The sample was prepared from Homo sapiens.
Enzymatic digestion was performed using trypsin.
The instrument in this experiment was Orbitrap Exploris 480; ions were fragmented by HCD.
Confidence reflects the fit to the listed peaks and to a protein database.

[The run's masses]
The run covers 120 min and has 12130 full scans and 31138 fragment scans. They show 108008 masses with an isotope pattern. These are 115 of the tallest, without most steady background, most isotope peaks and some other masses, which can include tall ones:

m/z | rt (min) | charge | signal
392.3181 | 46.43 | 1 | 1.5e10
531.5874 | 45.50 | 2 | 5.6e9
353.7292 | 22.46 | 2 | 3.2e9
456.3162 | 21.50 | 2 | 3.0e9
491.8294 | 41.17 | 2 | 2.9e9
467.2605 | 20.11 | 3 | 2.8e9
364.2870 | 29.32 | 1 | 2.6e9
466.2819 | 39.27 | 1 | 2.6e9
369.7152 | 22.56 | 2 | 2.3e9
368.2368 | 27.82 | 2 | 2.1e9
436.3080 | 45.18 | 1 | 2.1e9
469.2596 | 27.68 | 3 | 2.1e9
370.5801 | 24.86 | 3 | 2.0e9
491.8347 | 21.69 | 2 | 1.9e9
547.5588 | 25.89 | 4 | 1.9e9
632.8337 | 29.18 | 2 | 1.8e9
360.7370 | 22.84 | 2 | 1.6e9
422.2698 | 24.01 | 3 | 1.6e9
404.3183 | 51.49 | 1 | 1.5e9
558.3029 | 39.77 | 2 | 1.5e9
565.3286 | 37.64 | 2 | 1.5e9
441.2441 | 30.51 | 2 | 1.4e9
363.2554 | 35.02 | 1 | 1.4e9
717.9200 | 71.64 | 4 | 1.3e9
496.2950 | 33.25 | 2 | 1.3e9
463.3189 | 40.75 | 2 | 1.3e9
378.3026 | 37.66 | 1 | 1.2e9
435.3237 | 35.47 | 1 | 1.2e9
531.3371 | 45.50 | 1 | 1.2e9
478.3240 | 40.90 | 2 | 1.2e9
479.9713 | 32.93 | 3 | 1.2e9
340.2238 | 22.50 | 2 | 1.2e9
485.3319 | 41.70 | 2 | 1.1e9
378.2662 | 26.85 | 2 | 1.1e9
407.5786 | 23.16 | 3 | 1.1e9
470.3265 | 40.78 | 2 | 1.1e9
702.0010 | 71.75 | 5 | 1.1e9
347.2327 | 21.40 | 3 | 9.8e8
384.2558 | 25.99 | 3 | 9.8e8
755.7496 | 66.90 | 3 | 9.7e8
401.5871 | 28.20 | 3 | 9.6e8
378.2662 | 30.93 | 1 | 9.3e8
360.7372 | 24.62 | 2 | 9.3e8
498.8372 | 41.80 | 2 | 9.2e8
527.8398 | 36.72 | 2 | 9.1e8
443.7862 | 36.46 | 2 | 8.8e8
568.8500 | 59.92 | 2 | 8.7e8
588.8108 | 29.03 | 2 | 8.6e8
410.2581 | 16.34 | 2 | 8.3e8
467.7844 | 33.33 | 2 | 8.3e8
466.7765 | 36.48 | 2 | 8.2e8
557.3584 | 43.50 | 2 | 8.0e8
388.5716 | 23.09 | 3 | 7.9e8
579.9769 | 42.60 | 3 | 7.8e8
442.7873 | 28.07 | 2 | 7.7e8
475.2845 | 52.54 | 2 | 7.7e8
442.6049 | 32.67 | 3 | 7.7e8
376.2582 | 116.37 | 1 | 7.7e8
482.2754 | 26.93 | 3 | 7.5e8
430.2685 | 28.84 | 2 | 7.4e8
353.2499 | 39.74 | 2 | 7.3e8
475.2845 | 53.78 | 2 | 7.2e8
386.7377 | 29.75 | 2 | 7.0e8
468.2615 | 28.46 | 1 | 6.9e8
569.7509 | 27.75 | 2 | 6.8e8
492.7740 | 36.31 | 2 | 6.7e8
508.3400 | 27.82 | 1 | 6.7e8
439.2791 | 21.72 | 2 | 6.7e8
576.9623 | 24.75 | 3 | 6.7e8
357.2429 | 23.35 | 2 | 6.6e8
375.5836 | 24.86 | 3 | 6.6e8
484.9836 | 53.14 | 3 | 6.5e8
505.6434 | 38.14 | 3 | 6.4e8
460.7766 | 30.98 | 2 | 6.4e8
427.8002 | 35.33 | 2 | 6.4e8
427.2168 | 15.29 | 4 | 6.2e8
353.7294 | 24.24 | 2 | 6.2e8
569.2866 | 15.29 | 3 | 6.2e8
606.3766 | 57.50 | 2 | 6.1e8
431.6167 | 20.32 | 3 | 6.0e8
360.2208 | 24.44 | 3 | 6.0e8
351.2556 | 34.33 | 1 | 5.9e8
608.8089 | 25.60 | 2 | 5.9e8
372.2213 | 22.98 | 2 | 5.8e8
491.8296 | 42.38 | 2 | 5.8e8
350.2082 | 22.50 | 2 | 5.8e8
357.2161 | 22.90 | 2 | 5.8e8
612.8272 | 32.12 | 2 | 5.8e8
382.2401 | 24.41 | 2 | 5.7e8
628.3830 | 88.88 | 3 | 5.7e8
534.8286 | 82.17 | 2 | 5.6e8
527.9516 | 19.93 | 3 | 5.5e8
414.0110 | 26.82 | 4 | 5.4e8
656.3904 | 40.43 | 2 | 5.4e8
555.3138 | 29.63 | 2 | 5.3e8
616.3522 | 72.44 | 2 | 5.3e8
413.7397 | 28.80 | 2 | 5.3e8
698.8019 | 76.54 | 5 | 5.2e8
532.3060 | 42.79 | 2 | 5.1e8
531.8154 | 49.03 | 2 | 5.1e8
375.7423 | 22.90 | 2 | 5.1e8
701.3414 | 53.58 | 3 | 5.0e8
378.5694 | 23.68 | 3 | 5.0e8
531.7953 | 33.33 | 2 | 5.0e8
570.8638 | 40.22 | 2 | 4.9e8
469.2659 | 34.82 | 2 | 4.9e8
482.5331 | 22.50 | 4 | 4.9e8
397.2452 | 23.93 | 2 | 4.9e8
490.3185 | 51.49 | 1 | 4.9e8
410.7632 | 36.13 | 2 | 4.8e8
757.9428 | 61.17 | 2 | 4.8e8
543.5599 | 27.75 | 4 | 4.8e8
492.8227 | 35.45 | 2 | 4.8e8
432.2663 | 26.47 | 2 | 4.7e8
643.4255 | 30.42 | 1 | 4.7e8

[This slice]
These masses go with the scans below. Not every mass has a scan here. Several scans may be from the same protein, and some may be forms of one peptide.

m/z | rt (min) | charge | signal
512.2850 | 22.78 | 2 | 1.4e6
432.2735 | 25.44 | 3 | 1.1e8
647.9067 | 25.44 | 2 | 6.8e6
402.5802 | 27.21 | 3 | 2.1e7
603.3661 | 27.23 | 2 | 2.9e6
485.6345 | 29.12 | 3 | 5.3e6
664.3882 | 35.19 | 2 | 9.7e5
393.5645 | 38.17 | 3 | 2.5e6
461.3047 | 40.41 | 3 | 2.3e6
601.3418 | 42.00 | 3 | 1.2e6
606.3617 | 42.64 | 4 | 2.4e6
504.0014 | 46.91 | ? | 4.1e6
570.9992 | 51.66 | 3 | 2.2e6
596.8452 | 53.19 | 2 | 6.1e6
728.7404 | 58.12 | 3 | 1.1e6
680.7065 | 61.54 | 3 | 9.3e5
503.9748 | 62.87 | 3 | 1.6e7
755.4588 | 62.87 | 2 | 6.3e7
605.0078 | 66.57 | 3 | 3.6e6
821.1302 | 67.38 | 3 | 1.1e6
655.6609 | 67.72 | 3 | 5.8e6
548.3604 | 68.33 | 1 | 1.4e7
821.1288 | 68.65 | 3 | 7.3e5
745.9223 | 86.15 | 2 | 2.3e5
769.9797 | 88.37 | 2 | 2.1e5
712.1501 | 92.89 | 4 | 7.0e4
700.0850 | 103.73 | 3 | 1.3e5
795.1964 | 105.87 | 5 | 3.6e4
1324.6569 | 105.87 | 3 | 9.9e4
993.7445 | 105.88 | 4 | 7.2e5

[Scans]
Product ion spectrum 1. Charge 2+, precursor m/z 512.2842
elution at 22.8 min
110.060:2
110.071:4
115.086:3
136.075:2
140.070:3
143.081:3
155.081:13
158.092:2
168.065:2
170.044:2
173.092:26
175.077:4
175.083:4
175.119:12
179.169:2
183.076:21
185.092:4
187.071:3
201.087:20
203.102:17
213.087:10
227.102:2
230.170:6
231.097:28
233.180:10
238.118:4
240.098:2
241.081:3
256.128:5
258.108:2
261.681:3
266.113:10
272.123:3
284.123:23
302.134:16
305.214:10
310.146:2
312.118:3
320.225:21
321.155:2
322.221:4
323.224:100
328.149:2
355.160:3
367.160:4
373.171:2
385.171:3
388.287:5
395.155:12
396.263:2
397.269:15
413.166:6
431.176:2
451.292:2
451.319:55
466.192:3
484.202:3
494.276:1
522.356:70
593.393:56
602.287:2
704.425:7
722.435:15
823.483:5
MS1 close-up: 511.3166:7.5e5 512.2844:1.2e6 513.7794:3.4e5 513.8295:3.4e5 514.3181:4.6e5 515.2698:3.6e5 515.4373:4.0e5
Interpretation: EATEAAK[+304.2071], probability 99%
Source protein: Alpha-2-HS-glycoprotein (AHSG, P02765)
Labelled peaks: y1 (451.319), y2 (522.356), y3 (593.393), y4 (722.435), y5 (823.483), b2 (201.087), b3 (302.134), b4 (431.176), y4-H2O (704.425), b2-H2O (183.076), b3-H2O (284.123), b4-H2O (413.166), b5-H2O (484.202), a2 (173.092), int(AA-CO) (115.086), int(AA) (143.081), int(TE-CO) (203.102), int(TE-H2O) (213.087), int(TE) (231.097), int(EAA) (272.123), int(ATEA) (373.171), intact tag (305.214)

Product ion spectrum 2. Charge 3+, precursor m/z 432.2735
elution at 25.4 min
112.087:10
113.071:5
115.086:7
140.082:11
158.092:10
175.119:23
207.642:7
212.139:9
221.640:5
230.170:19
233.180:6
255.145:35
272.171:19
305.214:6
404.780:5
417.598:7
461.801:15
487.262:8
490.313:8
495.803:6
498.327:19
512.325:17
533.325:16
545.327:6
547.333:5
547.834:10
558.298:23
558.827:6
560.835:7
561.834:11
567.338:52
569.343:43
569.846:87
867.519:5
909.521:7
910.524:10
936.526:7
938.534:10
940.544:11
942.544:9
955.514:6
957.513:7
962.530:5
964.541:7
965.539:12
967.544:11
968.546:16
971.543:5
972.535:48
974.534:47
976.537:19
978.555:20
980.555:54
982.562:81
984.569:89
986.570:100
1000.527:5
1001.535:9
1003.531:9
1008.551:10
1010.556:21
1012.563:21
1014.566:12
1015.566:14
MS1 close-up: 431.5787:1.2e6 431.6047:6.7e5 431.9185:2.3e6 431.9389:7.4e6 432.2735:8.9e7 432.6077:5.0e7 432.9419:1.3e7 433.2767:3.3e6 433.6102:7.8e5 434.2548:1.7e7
Interpretation: [+304.2071]-K[+304.2071]AGGTPR, probability 90%
Source protein: Histone H1.2 (H1-2, P16403)
Labelled peaks: y1 (175.119), y2 (272.171), y5 (487.262), y6 (558.298), b2^2 (404.780), b4^2 (461.801), b5^2 (512.325), y1-NH3 (158.092), y2-NH3 (255.145), imm. R-NH3 (112.087), intact tag (305.214)

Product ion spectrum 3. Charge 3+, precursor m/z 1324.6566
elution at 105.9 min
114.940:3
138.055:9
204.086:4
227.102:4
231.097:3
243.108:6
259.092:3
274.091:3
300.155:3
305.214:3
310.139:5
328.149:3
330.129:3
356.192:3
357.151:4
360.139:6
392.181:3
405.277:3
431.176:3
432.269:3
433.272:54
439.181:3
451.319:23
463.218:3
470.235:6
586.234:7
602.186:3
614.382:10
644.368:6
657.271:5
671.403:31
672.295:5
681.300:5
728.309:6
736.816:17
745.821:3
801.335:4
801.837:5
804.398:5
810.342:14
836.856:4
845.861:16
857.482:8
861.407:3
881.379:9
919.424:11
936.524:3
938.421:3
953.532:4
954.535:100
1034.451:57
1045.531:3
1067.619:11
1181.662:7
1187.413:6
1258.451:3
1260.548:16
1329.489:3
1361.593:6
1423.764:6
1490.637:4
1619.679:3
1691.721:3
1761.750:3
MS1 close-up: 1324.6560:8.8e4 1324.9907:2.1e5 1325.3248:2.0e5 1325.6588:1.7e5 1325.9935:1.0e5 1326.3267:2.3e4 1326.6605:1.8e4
Interpretation: [+304.2071]-QPNC[+57.0215]DDPETEEAALVAIDYINQNLPWGYK[+304.2071], probability 99%
Source protein: Alpha-2-HS-glycoprotein (AHSG, P02765)
Labelled peaks: y1 (451.319), y2 (614.382), y3 (671.403), y4 (857.482), y5 (954.535), y6 (1067.619), y7 (1181.662), y9 (1423.764), b1 (433.272), b3 (644.368), b4 (804.398), b5 (919.424), b6 (1034.451), b8 (1260.548), b9 (1361.593), b10 (1490.637), b11 (1619.679), b13 (1761.750), a1 (405.277), int(PE) (227.102), int(ET) (231.097), int(NQ) (243.108), int(EE) (259.092), int(AID) (300.155), int(PET-H2O) (310.139), int(PET) (328.149), int(EEA) (330.129), int(INQ) (356.192), int(NQN) (357.151), int(ETE) (360.139), int(IDY) (392.181), int(TEEA) (431.176), int(AIDY) (463.218), int(INQN) (470.235), int(PETEE) (586.234), int(PNC[+57.0215]DD) (602.186), int(PETEEA) (657.271), intact tag (305.214)

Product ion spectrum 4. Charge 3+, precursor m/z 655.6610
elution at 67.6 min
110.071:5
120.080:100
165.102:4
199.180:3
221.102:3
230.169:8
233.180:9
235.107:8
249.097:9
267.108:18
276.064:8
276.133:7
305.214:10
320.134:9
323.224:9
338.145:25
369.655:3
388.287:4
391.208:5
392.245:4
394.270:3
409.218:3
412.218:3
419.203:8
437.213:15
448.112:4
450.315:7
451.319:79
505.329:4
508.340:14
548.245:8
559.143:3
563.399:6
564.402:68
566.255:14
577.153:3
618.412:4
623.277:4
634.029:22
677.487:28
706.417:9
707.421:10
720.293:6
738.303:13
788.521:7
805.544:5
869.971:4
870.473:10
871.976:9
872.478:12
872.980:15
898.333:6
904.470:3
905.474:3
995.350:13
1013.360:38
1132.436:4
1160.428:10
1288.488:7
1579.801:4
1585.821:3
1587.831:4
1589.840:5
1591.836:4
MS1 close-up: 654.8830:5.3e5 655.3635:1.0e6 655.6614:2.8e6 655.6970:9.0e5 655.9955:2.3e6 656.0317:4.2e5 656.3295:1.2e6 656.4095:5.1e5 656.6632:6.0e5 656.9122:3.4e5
Interpretation: EHAVEGDC[+57.0215]DFQLLK[+304.2071], probability 99%
Source protein: Alpha-2-HS-glycoprotein (AHSG, P02765)
Labelled peaks: y1 (451.319), y2 (564.402), y3 (677.487), y4 (805.544), b2 (267.108), b3 (338.145), b4 (437.213), b5 (566.255), b6 (623.277), b7 (738.303), b7^2 (369.655), b8 (898.333), b9 (1013.360), b10 (1160.428), b11 (1288.488), y4-NH3 (788.521), b2-H2O (249.097), b3-H2O (320.134), b4-H2O (419.203), b5-H2O (548.245), b7-H2O (720.293), b9-H2O (995.350), a4 (409.218), a10 (1132.436), int(DC[+57.0215]) (276.064), int(FQ) (276.133), int(GDC[+57.0215]D) (448.112), imm. H (110.071), imm. F (120.080), intact tag (305.214)

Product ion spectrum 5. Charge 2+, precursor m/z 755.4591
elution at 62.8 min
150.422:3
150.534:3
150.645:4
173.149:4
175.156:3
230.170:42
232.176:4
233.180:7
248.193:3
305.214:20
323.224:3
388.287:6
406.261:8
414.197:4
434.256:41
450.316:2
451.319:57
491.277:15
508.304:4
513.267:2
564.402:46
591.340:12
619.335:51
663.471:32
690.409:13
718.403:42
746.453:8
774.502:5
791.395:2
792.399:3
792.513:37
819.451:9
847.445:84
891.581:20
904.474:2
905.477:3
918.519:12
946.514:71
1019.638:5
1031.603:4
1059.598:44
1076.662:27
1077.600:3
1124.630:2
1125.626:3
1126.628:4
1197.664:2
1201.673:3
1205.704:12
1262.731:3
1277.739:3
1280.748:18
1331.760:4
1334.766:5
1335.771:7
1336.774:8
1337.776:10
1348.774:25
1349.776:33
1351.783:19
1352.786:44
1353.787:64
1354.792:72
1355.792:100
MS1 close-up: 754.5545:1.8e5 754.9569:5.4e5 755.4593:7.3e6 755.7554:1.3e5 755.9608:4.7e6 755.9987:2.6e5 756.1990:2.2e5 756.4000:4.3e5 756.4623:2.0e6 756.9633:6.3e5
Interpretation: [+304.2071]-EGQVEVLK[+304.2071], probability 99%
Source protein: Caveolae-associated protein 1 (CAVIN1, Q6NZI2)
Labelled peaks: y1 (451.319), y2 (564.402), y3 (663.471), y4 (792.513), y5 (891.581), y6 (1019.638), y7 (1076.662), b1 (434.256), b2 (491.277), b3 (619.335), b4 (718.403), b5 (847.445), b6 (946.514), b7 (1059.598), y4-H2O (774.502), a1 (406.261), a3 (591.340), a4 (690.409), a5 (819.451), a6 (918.519), a7 (1031.603), prec-H2O^2 (746.453), int(GQVE) (414.197), intact tag (305.214)

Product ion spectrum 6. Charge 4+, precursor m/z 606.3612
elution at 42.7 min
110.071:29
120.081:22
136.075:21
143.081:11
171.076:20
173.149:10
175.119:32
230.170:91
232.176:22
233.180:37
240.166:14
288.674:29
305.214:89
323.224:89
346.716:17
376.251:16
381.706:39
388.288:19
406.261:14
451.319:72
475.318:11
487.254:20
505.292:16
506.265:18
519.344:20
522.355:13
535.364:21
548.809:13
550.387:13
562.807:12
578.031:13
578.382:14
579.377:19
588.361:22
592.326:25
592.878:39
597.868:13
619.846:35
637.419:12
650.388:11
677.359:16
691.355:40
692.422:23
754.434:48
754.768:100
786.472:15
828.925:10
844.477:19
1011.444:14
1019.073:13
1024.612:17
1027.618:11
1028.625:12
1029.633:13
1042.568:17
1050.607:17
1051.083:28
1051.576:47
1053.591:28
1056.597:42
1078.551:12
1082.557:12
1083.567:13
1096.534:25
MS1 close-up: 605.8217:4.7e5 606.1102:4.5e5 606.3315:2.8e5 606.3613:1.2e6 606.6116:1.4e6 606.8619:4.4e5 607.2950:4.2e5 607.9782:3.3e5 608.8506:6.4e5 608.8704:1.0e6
Interpretation: [+304.2071]-AEADK[+304.2071]N[+0.9840]DK[+304.2071]SVK[+304.2071], probability 99%
Source protein: Heat shock protein HSP 90-alpha (HSP90AA1, P07900)
Labelled peaks: y1 (451.319), y2 (550.387), y3 (637.419), y4^2 (535.364), y5^2 (592.878), y6^2 (650.388), y7^3 (578.031), b1 (376.251), b2 (505.292), b4 (691.355), b6^2 (619.846), b7^2 (677.359), intact tag (305.214)

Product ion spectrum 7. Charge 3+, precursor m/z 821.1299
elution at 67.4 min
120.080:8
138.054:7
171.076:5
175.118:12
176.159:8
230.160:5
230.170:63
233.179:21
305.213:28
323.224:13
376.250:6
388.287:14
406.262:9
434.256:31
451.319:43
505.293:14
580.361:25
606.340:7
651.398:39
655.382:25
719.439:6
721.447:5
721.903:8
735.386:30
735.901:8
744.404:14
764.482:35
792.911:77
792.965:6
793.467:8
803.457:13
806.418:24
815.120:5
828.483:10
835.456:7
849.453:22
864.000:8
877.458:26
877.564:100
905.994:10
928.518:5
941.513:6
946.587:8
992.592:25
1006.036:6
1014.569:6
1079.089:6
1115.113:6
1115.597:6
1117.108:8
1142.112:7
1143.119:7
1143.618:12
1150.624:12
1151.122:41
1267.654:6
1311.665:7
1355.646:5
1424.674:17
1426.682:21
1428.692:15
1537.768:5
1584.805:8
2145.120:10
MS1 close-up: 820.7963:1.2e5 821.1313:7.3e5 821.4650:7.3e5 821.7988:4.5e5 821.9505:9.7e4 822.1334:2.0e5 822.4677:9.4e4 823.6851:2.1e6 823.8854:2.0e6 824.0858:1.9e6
Interpretation: [+304.2071]-EATEAAK[+304.2071]C[+57.0215]N[+0.9840]LLAEK[+304.2071], probability 99%
Source protein: Alpha-2-HS-glycoprotein (AHSG, P02765)
Labelled peaks: y1 (451.319), y2 (580.361), y3 (651.398), y4 (764.482), y5 (877.564), y6 (992.592), y8^2 (792.965), y9^2 (828.483), y10^2 (864.000), y11^2 (928.518), y13^2 (1014.569), b1 (434.256), b2 (505.293), b3 (606.340), b4 (735.386), b5 (806.418), b6 (877.458), b7^2 (655.382), b9 (1584.805), b9^2 (792.911), b10^2 (849.453), b11^2 (905.994), b12^2 (941.513), b13^2 (1006.036), a1 (406.262), prec-H2O^3 (815.120), intact tag (305.213), y8^2 isotope (793.467)

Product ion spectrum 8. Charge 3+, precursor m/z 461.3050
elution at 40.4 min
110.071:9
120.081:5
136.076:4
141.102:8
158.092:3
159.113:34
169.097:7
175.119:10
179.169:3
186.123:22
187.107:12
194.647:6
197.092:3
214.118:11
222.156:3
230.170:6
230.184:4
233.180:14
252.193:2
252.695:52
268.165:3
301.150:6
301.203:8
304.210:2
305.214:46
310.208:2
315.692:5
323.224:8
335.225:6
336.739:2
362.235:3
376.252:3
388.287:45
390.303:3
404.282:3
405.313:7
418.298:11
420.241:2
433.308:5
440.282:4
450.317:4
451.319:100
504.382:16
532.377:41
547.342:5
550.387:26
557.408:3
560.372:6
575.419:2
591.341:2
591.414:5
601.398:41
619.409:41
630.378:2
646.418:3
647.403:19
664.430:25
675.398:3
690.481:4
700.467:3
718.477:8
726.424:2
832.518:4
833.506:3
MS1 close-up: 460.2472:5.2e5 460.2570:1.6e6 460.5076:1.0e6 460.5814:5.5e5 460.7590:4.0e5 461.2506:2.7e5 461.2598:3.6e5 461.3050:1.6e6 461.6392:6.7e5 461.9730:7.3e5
Interpretation: K[+304.2071]VSVNVK[+304.2071], probability 70%; [+304.2071]-KVSVNVK[+304.2071], probability 5%
Source protein: Caveolae-associated protein 1 (CAVIN1, Q6NZI2), if the peptide is right
Labelled peaks (best match): y1 (451.319), y2 (550.387), y3 (664.430), b2 (532.377), b3 (619.409), b3^2 (310.208), b4 (718.477), b5 (832.518), y1-H2O (433.308), y3-H2O (646.418), y3-NH3 (647.403), y5-NH3 (833.506), b3-H2O (601.398), b3-H2O^2 (301.203), b4-H2O (700.467), a1 (405.313), a2 (504.382), a3 (591.414), a4 (690.481), int(VS-CO) (159.113), int(VS-H2O) (169.097), int(VN-CO) (186.123), int(VS) (187.107), int(VN) (214.118), int(SVN) (301.150), intact tag (305.214)

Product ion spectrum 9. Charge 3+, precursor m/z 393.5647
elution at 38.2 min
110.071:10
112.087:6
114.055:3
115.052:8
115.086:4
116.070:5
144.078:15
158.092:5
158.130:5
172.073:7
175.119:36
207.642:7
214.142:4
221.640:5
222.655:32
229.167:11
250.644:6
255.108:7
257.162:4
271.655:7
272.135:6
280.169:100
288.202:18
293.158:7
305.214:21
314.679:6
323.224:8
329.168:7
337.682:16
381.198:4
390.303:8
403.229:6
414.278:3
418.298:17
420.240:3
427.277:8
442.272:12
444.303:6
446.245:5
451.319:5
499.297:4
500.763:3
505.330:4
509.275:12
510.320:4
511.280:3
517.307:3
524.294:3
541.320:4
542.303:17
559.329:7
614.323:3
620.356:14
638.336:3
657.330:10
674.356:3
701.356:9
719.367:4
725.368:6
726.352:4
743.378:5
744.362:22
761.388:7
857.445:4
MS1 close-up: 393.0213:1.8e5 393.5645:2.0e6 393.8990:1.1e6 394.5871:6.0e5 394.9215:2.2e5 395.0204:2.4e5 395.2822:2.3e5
Interpretation: [+304.2071]-LSDRDIR, probability 75%
Labelled peaks: y1 (175.119), y2 (288.202), y3 (403.229), y4 (559.329), y4^2 (280.169), y5 (674.356), y5^2 (337.682), y6 (761.388), y6^2 (381.198), b1 (418.298), b2 (505.330), b3 (620.356), b5^2 (446.245), y1-NH3 (158.092), y4-H2O (541.320), y4-NH3 (542.303), y4-NH3^2 (271.655), y5-NH3 (657.330), y5-NH3^2 (329.168), y6-H2O (743.378), y6-NH3 (744.362), a1 (390.303), int(DR) (272.135), imm. R-NH3 (112.087), intact tag (305.214)

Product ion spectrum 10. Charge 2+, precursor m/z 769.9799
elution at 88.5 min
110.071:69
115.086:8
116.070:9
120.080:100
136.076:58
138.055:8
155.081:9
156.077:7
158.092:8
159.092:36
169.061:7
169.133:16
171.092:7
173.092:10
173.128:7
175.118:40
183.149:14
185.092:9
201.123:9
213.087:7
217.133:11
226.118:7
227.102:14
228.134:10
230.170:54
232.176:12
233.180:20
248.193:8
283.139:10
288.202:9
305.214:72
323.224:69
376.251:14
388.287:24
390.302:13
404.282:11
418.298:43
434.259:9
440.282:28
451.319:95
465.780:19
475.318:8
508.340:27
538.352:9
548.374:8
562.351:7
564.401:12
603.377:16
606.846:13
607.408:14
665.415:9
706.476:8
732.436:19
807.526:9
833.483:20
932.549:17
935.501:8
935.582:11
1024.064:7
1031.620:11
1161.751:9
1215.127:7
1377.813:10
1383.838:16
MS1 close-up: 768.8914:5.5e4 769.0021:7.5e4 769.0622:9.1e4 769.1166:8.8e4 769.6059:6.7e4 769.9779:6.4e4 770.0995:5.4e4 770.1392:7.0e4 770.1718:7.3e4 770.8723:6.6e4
Interpretation: [+304.2071]-LWQTVVGK[+304.2071], probability 99%
Source protein: Serine-threonine kinase receptor-associated protein (STRAP, Q9Y3F4)
Labelled peaks: y1 (451.319), y2 (508.340), y3 (607.408), y4 (706.476), y5 (807.526), y6 (935.582), b1 (418.298), b3 (732.436), b4 (833.483), b5 (932.549), b6 (1031.620), a1 (390.302), imm. W (159.092), intact tag (305.214)

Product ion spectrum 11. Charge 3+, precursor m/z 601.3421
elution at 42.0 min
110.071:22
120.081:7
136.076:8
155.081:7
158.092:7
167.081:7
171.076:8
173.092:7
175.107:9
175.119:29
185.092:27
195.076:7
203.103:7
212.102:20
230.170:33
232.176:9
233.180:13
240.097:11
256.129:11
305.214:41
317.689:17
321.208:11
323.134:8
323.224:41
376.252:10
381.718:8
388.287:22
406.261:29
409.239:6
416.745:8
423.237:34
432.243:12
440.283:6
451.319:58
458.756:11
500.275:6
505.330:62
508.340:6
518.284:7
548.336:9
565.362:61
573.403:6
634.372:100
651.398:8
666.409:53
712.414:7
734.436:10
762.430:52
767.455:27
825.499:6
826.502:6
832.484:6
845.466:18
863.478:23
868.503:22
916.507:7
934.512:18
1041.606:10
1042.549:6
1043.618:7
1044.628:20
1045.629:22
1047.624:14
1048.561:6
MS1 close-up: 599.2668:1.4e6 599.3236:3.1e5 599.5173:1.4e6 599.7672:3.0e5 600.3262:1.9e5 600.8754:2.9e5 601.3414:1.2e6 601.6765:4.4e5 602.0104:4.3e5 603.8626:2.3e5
Interpretation: [+304.2071]-TVEQTATTTNK[+304.2071], probability 99%
Source protein: U2 small nuclear ribonucleoprotein B'' (SNRPB2, P08579)
Labelled peaks: y1 (451.319), y2 (565.362), y3 (666.409), y4 (767.455), y5 (868.503), b1 (406.261), b2 (505.330), b3 (634.372), b4 (762.430), b5 (863.478), b6 (934.512), y2-NH3 (548.336), b5-H2O (845.466), b6-H2O (916.507), a4 (734.436), int(TA-H2O) (155.081), int(TA) (173.092), int(TT-CO) (175.107), int(TT-H2O) (185.092), int(TT) (203.103), intact tag (305.214)

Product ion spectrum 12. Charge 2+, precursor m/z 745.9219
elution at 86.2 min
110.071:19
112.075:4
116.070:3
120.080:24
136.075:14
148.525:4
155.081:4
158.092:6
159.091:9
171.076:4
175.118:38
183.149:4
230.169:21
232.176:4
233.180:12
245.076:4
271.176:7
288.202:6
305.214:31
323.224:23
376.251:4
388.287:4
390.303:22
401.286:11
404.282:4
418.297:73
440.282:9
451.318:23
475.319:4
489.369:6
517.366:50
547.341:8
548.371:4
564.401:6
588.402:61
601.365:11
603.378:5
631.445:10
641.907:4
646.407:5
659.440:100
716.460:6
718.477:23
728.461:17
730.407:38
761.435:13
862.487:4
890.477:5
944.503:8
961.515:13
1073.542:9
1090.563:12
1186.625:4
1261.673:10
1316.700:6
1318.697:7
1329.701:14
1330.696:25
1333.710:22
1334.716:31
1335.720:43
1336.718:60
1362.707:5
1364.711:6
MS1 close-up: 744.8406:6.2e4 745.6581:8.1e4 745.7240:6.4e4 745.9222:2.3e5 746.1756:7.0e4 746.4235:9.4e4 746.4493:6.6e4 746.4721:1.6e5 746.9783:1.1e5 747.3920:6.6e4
Interpretation: [+304.2071]-LEVN[+0.9840]EAELLR, probability 99%
Source protein: Caveolae-associated protein 1 (CAVIN1, Q6NZI2)
Labelled peaks: y1 (175.118), y2 (288.202), y3 (401.286), y5 (601.365), y6 (730.407), y8 (944.503), y9 (1073.542), b1 (418.297), b2 (547.341), b3 (646.407), b4 (761.435), b5 (890.477), b6 (961.515), b7 (1090.563), y1-NH3 (158.092), y2-NH3 (271.176), a1 (390.303), a5 (862.487), intact tag (305.214)

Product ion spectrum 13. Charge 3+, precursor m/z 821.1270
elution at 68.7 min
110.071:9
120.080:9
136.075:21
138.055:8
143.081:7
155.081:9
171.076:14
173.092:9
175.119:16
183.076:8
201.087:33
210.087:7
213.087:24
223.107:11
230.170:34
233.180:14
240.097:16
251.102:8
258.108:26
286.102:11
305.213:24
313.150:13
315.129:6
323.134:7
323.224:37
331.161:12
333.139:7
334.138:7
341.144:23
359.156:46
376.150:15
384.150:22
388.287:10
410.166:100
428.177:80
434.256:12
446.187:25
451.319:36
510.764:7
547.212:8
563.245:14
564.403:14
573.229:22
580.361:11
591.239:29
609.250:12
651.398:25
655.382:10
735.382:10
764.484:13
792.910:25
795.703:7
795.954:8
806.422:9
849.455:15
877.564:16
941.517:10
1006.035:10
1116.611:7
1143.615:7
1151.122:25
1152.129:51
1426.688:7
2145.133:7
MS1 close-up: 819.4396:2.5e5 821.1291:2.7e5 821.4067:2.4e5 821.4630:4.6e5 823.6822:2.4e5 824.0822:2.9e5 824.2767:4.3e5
Same precursor as scan 7. The peaks in common include scan 7's b10^2, b12^2, b13^2, y1, y2, y3, y4 and y5.
Interpretation: [+304.2071]-EATEAAK[+304.2071]C[+57.0215]N[+0.9840]LLAEK[+304.2071], probability 99%
Source protein: Alpha-2-HS-glycoprotein (AHSG, P02765)
Labelled peaks: y1 (451.319), y2 (580.361), y3 (651.398), y4 (764.484), y5 (877.564), b1 (434.256), b4 (735.382), b5 (806.422), b7^2 (655.382), b9^2 (792.910), b10^2 (849.455), b12^2 (941.517), b13^2 (1006.035), intact tag (305.213)

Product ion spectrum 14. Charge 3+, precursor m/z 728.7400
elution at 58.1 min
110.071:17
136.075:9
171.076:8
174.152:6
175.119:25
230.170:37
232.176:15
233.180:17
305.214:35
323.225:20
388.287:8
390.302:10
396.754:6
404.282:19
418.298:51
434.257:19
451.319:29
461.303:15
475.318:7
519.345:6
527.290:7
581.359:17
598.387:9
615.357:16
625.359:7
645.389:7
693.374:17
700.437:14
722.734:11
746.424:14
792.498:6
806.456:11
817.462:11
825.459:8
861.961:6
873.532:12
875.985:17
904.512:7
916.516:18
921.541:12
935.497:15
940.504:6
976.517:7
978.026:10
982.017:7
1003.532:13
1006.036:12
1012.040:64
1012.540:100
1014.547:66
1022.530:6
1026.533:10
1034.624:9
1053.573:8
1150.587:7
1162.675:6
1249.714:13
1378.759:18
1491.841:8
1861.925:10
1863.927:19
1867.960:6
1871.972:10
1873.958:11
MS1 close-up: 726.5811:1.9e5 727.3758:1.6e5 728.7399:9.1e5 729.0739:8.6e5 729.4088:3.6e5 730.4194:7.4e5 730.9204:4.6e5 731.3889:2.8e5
Interpretation: [+304.2071]-ETGTLESQLEANK[+304.2071]R, probability 99%
Source protein: Spectrin alpha chain, erythrocytic 1 (SPTA1, P02549)
Labelled peaks: y1 (175.119), y4 (792.498), y4^2 (396.754), y5 (921.541), y6 (1034.624), y7 (1162.675), y8 (1249.714), y8^2 (625.359), y9 (1378.759), y10 (1491.841), y10^2 (746.424), y12^2 (825.459), y13^2 (875.985), b1 (434.257), b4 (693.374), b5 (806.456), b6 (935.497), b7 (1022.530), b8 (1150.587), y5-NH3 (904.512), prec-H2O^3 (722.734), intact tag (305.214)

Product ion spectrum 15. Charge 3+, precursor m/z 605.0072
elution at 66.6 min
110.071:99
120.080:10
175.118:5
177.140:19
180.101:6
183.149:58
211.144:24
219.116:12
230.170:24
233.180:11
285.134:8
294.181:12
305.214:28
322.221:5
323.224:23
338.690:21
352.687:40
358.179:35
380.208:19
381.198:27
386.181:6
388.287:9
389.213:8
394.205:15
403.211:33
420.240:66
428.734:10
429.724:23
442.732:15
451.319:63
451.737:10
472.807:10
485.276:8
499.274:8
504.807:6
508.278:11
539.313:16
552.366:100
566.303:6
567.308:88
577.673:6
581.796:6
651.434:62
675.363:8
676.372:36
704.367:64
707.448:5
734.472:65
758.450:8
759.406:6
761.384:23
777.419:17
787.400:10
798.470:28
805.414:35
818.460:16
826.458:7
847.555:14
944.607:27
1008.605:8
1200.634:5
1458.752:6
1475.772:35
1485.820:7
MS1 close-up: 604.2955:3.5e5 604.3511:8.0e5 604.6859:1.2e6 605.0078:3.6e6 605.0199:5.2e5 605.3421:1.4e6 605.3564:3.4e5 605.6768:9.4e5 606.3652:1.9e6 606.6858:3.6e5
Interpretation: [+304.2071]-DFHTPIM[+15.9949]VTK[+304.2071], probability 99%
Source protein: PDZ and LIM domain protein 2 (PDLIM2, Q96JY6)
Labelled peaks: y1 (451.319), y2 (552.366), y3 (651.434), y4 (798.470), y6 (1008.605), y6^2 (504.807), b1 (420.240), b2 (567.308), b3 (704.367), b3^2 (352.687), b4 (805.414), b4^2 (403.211), b5^2 (451.737), b6^2 (508.278), b7^2 (581.796), y4-CH4SO (734.472), y5-CH4SO (847.555), y6-CH4SO (944.607), y6-CH4SO^2 (472.807), b4-H2O (787.400), b4-H2O^2 (394.205), b5-H2O^2 (442.732), b6-H2O^2 (499.274), a2 (539.313), a3 (676.372), a4 (777.419), int(PI-CO) (183.149), int(PI) (211.144), int(FH) (285.134), int(PIM[+15.9949]) (358.179), int(FHT) (386.181), imm. H (110.071), imm. F (120.080), intact tag (305.214)

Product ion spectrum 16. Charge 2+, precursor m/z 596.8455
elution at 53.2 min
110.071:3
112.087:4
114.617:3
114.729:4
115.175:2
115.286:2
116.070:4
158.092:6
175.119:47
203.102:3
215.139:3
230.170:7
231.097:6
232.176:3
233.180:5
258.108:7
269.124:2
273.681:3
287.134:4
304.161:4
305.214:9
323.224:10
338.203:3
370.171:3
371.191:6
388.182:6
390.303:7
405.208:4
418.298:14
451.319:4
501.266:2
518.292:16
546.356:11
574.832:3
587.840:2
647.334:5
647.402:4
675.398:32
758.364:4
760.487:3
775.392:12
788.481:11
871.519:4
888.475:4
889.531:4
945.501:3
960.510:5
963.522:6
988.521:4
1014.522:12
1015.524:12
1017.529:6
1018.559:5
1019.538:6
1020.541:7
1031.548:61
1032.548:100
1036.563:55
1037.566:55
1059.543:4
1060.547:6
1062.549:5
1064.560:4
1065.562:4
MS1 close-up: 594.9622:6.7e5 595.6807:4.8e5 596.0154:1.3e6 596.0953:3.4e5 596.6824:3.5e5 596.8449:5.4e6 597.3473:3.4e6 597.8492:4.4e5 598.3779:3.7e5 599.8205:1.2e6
Interpretation: [+304.2071]-IQEITER, probability 98%
Source protein: Spectrin alpha chain, erythrocytic 1 (SPTA1, P02549) (or a close relative)
Labelled peaks: y1 (175.119), y2 (304.161), y3 (405.208), y4 (518.292), y5 (647.334), y6 (775.392), b1 (418.298), b2 (546.356), b3 (675.398), b4 (788.481), b5 (889.531), y1-NH3 (158.092), y2-NH3 (287.134), y3-NH3 (388.182), y4-NH3 (501.266), y6-NH3 (758.364), b5-H2O (871.519), a1 (390.303), a3 (647.402), a4 (760.487), prec-H2O^2 (587.840), int(QEI) (371.191), imm. R-NH3 (112.087), intact tag (305.214)

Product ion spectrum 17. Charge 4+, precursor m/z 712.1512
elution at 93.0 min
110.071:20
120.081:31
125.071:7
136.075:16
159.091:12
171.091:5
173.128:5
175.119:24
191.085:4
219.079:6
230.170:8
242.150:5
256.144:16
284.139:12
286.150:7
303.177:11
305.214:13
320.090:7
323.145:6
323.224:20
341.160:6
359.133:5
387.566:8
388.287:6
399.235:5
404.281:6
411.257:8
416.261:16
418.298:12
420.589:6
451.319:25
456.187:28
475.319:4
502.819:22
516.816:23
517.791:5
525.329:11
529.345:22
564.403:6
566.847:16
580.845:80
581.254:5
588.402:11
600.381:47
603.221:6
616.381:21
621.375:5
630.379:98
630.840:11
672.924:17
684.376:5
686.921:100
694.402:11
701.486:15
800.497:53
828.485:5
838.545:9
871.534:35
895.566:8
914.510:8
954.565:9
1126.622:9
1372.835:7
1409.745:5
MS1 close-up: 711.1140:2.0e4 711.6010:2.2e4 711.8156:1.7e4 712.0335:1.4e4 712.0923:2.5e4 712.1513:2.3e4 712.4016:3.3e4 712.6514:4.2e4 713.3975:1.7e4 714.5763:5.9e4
Interpretation: [+304.2071]-IGLIHGHQVIPWGDM[+15.9949]ASLALLQR, probability 99%
Source protein: Vacuolar protein sorting-associated protein 29 (VPS29, Q9UBQ0)
Labelled peaks: y1 (175.119), y2 (303.177), y3 (416.261), y4 (529.345), y5 (600.381), y7 (800.497), y8 (871.534), b1 (418.298), b2 (475.319), b3 (588.402), b4 (701.486), b5 (838.545), b6 (895.566), b7^2 (516.816), b8^2 (580.845), b8^3 (387.566), b9^2 (630.379), b9^3 (420.589), b10 (1372.835), b10^2 (686.921), b12^2 (828.485), b14^2 (914.510), y2-NH3 (286.150), y3-NH3 (399.235), y9-CH4SO (954.565), y11-CH4SO (1126.622), y13-CH4SO (1409.745), b9-H2O^2 (621.375), int(M[+15.9949]A-CO) (191.085), int(M[+15.9949]A) (219.079), int(LQ) (242.150), int(PW-CO) (256.144), int(PW) (284.139), int(GDM[+15.9949]) (320.090), int(GHQ) (323.145), int(PWG) (341.160), int(WGD) (359.133), int(PWGD) (456.187), int(PWGDM[+15.9949]) (603.221), imm. H (110.071), imm. W (159.091), intact tag (305.214)

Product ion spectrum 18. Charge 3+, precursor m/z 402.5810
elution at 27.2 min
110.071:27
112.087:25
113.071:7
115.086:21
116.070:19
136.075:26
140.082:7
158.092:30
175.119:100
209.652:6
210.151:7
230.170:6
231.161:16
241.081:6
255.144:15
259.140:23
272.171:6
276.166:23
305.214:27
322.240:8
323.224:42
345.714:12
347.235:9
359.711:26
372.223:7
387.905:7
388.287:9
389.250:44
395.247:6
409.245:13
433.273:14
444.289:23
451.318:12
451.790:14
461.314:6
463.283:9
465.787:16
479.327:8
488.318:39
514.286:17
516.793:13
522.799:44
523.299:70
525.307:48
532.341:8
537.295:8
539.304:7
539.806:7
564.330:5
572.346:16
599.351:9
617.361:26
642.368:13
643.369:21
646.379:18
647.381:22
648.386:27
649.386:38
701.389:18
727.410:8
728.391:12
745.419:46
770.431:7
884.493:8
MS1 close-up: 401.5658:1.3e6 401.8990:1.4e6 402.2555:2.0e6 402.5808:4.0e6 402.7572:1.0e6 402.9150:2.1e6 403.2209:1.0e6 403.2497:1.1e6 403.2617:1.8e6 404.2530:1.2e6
Interpretation: [+304.2071]-RQEVLTR, probability 99%
Source protein: Spectrin alpha chain, erythrocytic 1 (SPTA1, P02549)
Labelled peaks: y1 (175.119), y2 (276.166), y3 (389.250), y4 (488.318), y5 (617.361), y6 (745.419), b1 (461.314), b1^2 (231.161), b3^2 (359.711), b4^2 (409.245), b5^2 (465.787), y1-NH3 (158.092), y2-NH3 (259.140), y3-NH3 (372.223), y5-H2O (599.351), y6-H2O (727.410), y6-NH3 (728.391), b2-NH3 (572.346), b3-NH3 (701.389), imm. R-NH3 (112.087), intact tag (305.214)

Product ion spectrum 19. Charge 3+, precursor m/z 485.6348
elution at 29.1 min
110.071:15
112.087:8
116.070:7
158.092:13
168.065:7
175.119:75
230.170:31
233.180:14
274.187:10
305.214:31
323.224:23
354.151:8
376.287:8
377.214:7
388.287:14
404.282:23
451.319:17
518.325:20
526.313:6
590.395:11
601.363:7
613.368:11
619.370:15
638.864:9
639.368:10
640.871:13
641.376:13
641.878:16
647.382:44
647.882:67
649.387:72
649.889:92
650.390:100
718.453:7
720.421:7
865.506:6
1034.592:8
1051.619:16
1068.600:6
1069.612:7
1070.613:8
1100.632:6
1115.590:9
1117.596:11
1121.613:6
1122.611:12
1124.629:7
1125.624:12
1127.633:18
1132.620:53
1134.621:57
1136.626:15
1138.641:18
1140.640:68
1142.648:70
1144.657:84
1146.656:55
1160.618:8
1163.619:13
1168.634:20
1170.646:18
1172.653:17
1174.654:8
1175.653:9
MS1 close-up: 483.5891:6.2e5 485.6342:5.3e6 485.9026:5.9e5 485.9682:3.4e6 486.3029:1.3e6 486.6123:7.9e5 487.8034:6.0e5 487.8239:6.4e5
Interpretation: [+304.2071]-VNTTQK[+304.2071]R, probability 90%
Source protein: Large ribosomal subunit protein uL4 (RPL4, P36578)
Labelled peaks: y1 (175.119), y6 (1051.619), y6^2 (526.313), b1 (404.282), b2 (518.325), b3 (619.370), b4 (720.421), y1-NH3 (158.092), y2-NH3 (590.395), y3-NH3 (718.453), y6-NH3 (1034.592), b3-H2O (601.363), a1 (376.287), imm. R-NH3 (112.087), intact tag (305.214)

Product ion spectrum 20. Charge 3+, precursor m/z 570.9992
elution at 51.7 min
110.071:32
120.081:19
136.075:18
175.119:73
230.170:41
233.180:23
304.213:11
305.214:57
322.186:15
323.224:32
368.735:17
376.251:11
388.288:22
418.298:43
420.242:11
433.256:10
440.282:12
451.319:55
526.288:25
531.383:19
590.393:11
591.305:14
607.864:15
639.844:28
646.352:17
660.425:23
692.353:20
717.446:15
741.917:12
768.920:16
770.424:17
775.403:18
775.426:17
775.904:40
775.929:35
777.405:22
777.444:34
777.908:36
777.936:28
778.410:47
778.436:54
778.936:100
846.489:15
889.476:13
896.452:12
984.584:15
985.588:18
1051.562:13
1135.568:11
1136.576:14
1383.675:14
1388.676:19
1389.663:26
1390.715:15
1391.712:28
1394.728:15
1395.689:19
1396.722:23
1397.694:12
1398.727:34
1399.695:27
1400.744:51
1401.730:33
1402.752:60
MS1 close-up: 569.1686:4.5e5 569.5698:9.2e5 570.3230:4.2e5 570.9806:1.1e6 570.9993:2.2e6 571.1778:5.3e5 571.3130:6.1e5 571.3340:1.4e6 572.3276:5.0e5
Interpretation: [+304.2071]-LIDAEEEK[+304.2071]R, probability 90%
Source protein: Rab GTPase-activating protein 1 (RABGAP1, Q9Y3P9)
Labelled peaks: y1 (175.119), y2^2 (304.213), y3^2 (368.735), y4^2 (433.256), b1 (418.298), b2 (531.383), b4 (717.446), b5 (846.489), y2-NH3 (590.393), intact tag (305.214)

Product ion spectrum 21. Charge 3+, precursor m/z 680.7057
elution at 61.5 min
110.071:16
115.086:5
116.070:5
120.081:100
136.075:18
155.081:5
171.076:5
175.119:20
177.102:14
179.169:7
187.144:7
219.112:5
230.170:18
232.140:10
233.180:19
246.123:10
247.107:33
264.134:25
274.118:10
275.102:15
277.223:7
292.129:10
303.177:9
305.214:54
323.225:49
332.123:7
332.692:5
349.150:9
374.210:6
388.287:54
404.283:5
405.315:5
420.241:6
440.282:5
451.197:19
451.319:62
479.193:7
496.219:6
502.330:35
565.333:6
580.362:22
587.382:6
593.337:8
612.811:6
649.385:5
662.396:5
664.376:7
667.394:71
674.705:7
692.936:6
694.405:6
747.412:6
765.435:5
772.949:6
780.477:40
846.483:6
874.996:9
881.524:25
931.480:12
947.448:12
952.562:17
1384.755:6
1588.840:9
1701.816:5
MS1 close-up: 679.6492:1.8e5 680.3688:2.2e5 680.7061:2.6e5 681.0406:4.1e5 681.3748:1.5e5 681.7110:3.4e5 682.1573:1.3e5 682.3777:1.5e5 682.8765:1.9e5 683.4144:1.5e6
Interpretation: QYGFC[+57.0215]K[+304.2071]ATLSEK[+304.2071], probability 99%
Source protein: Alpha-2-HS-glycoprotein (AHSG, P02765)
Labelled peaks: y1 (451.319), y2 (580.362), y3 (667.394), y4 (780.477), y5 (881.524), y6 (952.562), y7^2 (692.936), y8^2 (772.949), y9^2 (846.483), y10^2 (874.996), b2 (292.129), b3 (349.150), b4 (496.219), y3-H2O (649.385), b2-H2O (274.118), b2-NH3 (275.102), b3-NH3 (332.123), b4-NH3 (479.193), a2 (264.134), prec-H2O^3 (674.705), int(C[+57.0215]K[+304.2071]) (593.337), int(C[+57.0215]K[+304.2071]A) (664.376), imm. F (120.081), imm. Y (136.075), intact tag (305.214)

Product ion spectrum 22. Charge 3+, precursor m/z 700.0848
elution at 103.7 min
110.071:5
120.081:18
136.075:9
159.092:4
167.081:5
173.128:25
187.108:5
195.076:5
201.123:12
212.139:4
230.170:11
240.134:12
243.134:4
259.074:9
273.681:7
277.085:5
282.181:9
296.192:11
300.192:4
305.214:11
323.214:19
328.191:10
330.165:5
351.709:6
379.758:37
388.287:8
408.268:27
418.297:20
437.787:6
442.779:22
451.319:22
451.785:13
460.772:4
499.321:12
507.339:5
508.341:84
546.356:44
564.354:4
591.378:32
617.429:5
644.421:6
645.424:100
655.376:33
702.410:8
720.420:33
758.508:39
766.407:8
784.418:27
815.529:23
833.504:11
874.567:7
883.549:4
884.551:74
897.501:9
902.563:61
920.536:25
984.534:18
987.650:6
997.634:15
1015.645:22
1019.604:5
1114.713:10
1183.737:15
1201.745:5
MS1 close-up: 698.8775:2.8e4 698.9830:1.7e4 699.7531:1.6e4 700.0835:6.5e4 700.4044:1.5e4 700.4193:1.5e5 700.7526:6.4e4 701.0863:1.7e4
Interpretation: [+304.2071]-IQVLGSLVSLEM[+15.9949]GK[+304.2071], probability 99%
Source protein: Alpha-aminoadipic semialdehyde dehydrogenase (ALDH7A1, P49419)
Labelled peaks: y1 (451.319), y2 (508.341), y3 (655.376), y3^2 (328.191), y4 (784.418), y5 (897.501), y6 (984.534), b1 (418.297), b2 (546.356), b3 (645.424), b4 (758.508), b5 (815.529), b6 (902.563), b7 (1015.645), b8 (1114.713), b9 (1201.745), y3-CH4SO (591.378), y3-CH4SO^2 (296.192), y4-CH4SO (720.420), y4-H2O (766.407), y5-CH4SO (833.504), y6-CH4SO (920.536), y7-CH4SO (1019.604), b6-H2O (884.551), b7-H2O (997.634), b9-H2O (1183.737), a3 (617.429), a6 (874.567), a7 (987.650), int(SL-CO) (173.128), int(VS) (187.108), int(SL) (201.123), int(LE) (243.134), int(EM[+15.9949]-H2O) (259.074), int(EM[+15.9949]) (277.085), int(SLV-H2O) (282.181), int(SLV) (300.192), int(SLE) (330.165), intact tag (305.214)

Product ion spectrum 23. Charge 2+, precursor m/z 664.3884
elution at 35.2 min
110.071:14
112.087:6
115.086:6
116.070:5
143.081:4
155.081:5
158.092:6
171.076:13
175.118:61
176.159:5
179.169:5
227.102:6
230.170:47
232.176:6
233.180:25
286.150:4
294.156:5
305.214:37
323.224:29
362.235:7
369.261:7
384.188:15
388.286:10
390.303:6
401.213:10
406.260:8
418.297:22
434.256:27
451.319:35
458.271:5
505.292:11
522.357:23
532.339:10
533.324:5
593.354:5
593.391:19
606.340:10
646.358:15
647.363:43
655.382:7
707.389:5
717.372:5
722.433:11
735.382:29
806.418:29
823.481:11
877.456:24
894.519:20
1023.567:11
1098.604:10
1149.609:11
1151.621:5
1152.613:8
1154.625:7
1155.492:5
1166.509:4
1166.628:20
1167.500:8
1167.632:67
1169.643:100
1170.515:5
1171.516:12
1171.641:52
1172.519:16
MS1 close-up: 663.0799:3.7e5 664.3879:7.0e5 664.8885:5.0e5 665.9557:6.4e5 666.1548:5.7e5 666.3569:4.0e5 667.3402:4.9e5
Relative to scan 1, the neutral mass is about 304.21 Da heavier. Recurring here: scan 1's y1, y2, y3, y4 and y5. Shifted by that mass: scan 1's b2 to 505.292, b3 to 606.340, b4 to 735.382.
Interpretation: [+304.2071]-EATEAAK[+304.2071], probability 99%
Source protein: Alpha-2-HS-glycoprotein (AHSG, P02765)
Labelled peaks: y1 (451.319), y2 (522.357), y3 (593.391), y4 (722.433), y5 (823.481), y6 (894.519), b1 (434.256), b2 (505.292), b3 (606.340), b4 (735.382), b5 (806.418), b6 (877.456), b4-H2O (717.372), a1 (406.260), a4 (707.389), prec-H2O^2 (655.382), intact tag (305.214)

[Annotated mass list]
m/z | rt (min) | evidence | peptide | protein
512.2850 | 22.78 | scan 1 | EATEAAK[+304.2071] | AHSG
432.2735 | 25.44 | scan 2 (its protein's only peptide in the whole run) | [+304.2071]-K[+304.2071]AGGTPR | H1-2 (rests on one peptide)
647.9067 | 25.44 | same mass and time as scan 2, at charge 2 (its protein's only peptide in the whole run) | [+304.2071]-K[+304.2071]AGGTPR | H1-2 (rests on one peptide)
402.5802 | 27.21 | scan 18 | [+304.2071]-RQEVLTR | SPTA1
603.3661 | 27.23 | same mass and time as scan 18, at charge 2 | [+304.2071]-RQEVLTR | SPTA1
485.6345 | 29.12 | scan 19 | [+304.2071]-VNTTQK[+304.2071]R | RPL4
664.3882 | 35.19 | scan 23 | [+304.2071]-EATEAAK[+304.2071] | AHSG
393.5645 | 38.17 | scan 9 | [+304.2071]-LSDRDIR (uncertain) | -
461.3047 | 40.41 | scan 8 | K[+304.2071]VSVNVK[+304.2071] (uncertain) | CAVIN1, if the peptide is right
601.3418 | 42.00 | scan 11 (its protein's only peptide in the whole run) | [+304.2071]-TVEQTATTTNK[+304.2071] | SNRPB2 (rests on one peptide)
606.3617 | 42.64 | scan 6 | [+304.2071]-AEADK[+304.2071]N[+0.9840]DK[+304.2071]SVK[+304.2071] | HSP90AA1
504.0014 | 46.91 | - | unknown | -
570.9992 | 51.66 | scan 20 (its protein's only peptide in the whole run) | [+304.2071]-LIDAEEEK[+304.2071]R | RABGAP1 (rests on one peptide)
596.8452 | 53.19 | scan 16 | [+304.2071]-IQEITER | SPTA1 (or a close relative)
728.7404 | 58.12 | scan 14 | [+304.2071]-ETGTLESQLEANK[+304.2071]R | SPTA1
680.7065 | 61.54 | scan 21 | QYGFC[+57.0215]K[+304.2071]ATLSEK[+304.2071] | AHSG
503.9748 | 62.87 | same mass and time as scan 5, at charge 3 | [+304.2071]-EGQVEVLK[+304.2071] | CAVIN1
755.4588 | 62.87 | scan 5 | [+304.2071]-EGQVEVLK[+304.2071] | CAVIN1
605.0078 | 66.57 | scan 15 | [+304.2071]-DFHTPIM[+15.9949]VTK[+304.2071] | PDLIM2
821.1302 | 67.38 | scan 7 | [+304.2071]-EATEAAK[+304.2071]C[+57.0215]N[+0.9840]LLAEK[+304.2071] | AHSG
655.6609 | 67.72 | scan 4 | EHAVEGDC[+57.0215]DFQLLK[+304.2071] | AHSG
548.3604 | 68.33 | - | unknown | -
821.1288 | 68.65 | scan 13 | [+304.2071]-EATEAAK[+304.2071]C[+57.0215]N[+0.9840]LLAEK[+304.2071] | AHSG
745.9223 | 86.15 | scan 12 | [+304.2071]-LEVN[+0.9840]EAELLR | CAVIN1
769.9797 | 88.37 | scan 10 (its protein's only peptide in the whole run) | [+304.2071]-LWQTVVGK[+304.2071] | STRAP (rests on one peptide)
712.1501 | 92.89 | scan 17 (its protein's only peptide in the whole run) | [+304.2071]-IGLIHGHQVIPWGDM[+15.9949]ASLALLQR | VPS29 (rests on one peptide)
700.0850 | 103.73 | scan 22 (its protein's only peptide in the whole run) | [+304.2071]-IQVLGSLVSLEM[+15.9949]GK[+304.2071] | ALDH7A1 (rests on one peptide)
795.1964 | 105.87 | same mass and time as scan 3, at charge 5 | [+304.2071]-QPNC[+57.0215]DDPETEEAALVAIDYINQNLPWGYK[+304.2071] | AHSG
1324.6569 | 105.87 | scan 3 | [+304.2071]-QPNC[+57.0215]DDPETEEAALVAIDYINQNLPWGYK[+304.2071] | AHSG
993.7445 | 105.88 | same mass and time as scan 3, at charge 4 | [+304.2071]-QPNC[+57.0215]DDPETEEAALVAIDYINQNLPWGYK[+304.2071] | AHSG

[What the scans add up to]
- Scans 1, 3, 4, 7, 13, 21 and 23: 5 peptides of Alpha-2-HS-glycoprotein (AHSG, P02765). These scans cover residues 29-57, 107-120 and 212-237 of its 367 residues.
- Scans 5 and 12: 2 peptides of Caveolae-associated protein 1 (CAVIN1, Q6NZI2). These scans cover residues 138-147 and 330-337 of its 390 residues. Scan 8 may belong here too.
- Scans 14, 16 and 18: 3 peptides of Spectrin alpha chain, erythrocytic 1 (SPTA1, P02549). These scans cover residues 28-34, 849-855 and 2188-2201 of its 2419 residues. 1 of the peptides could also come from a close relative.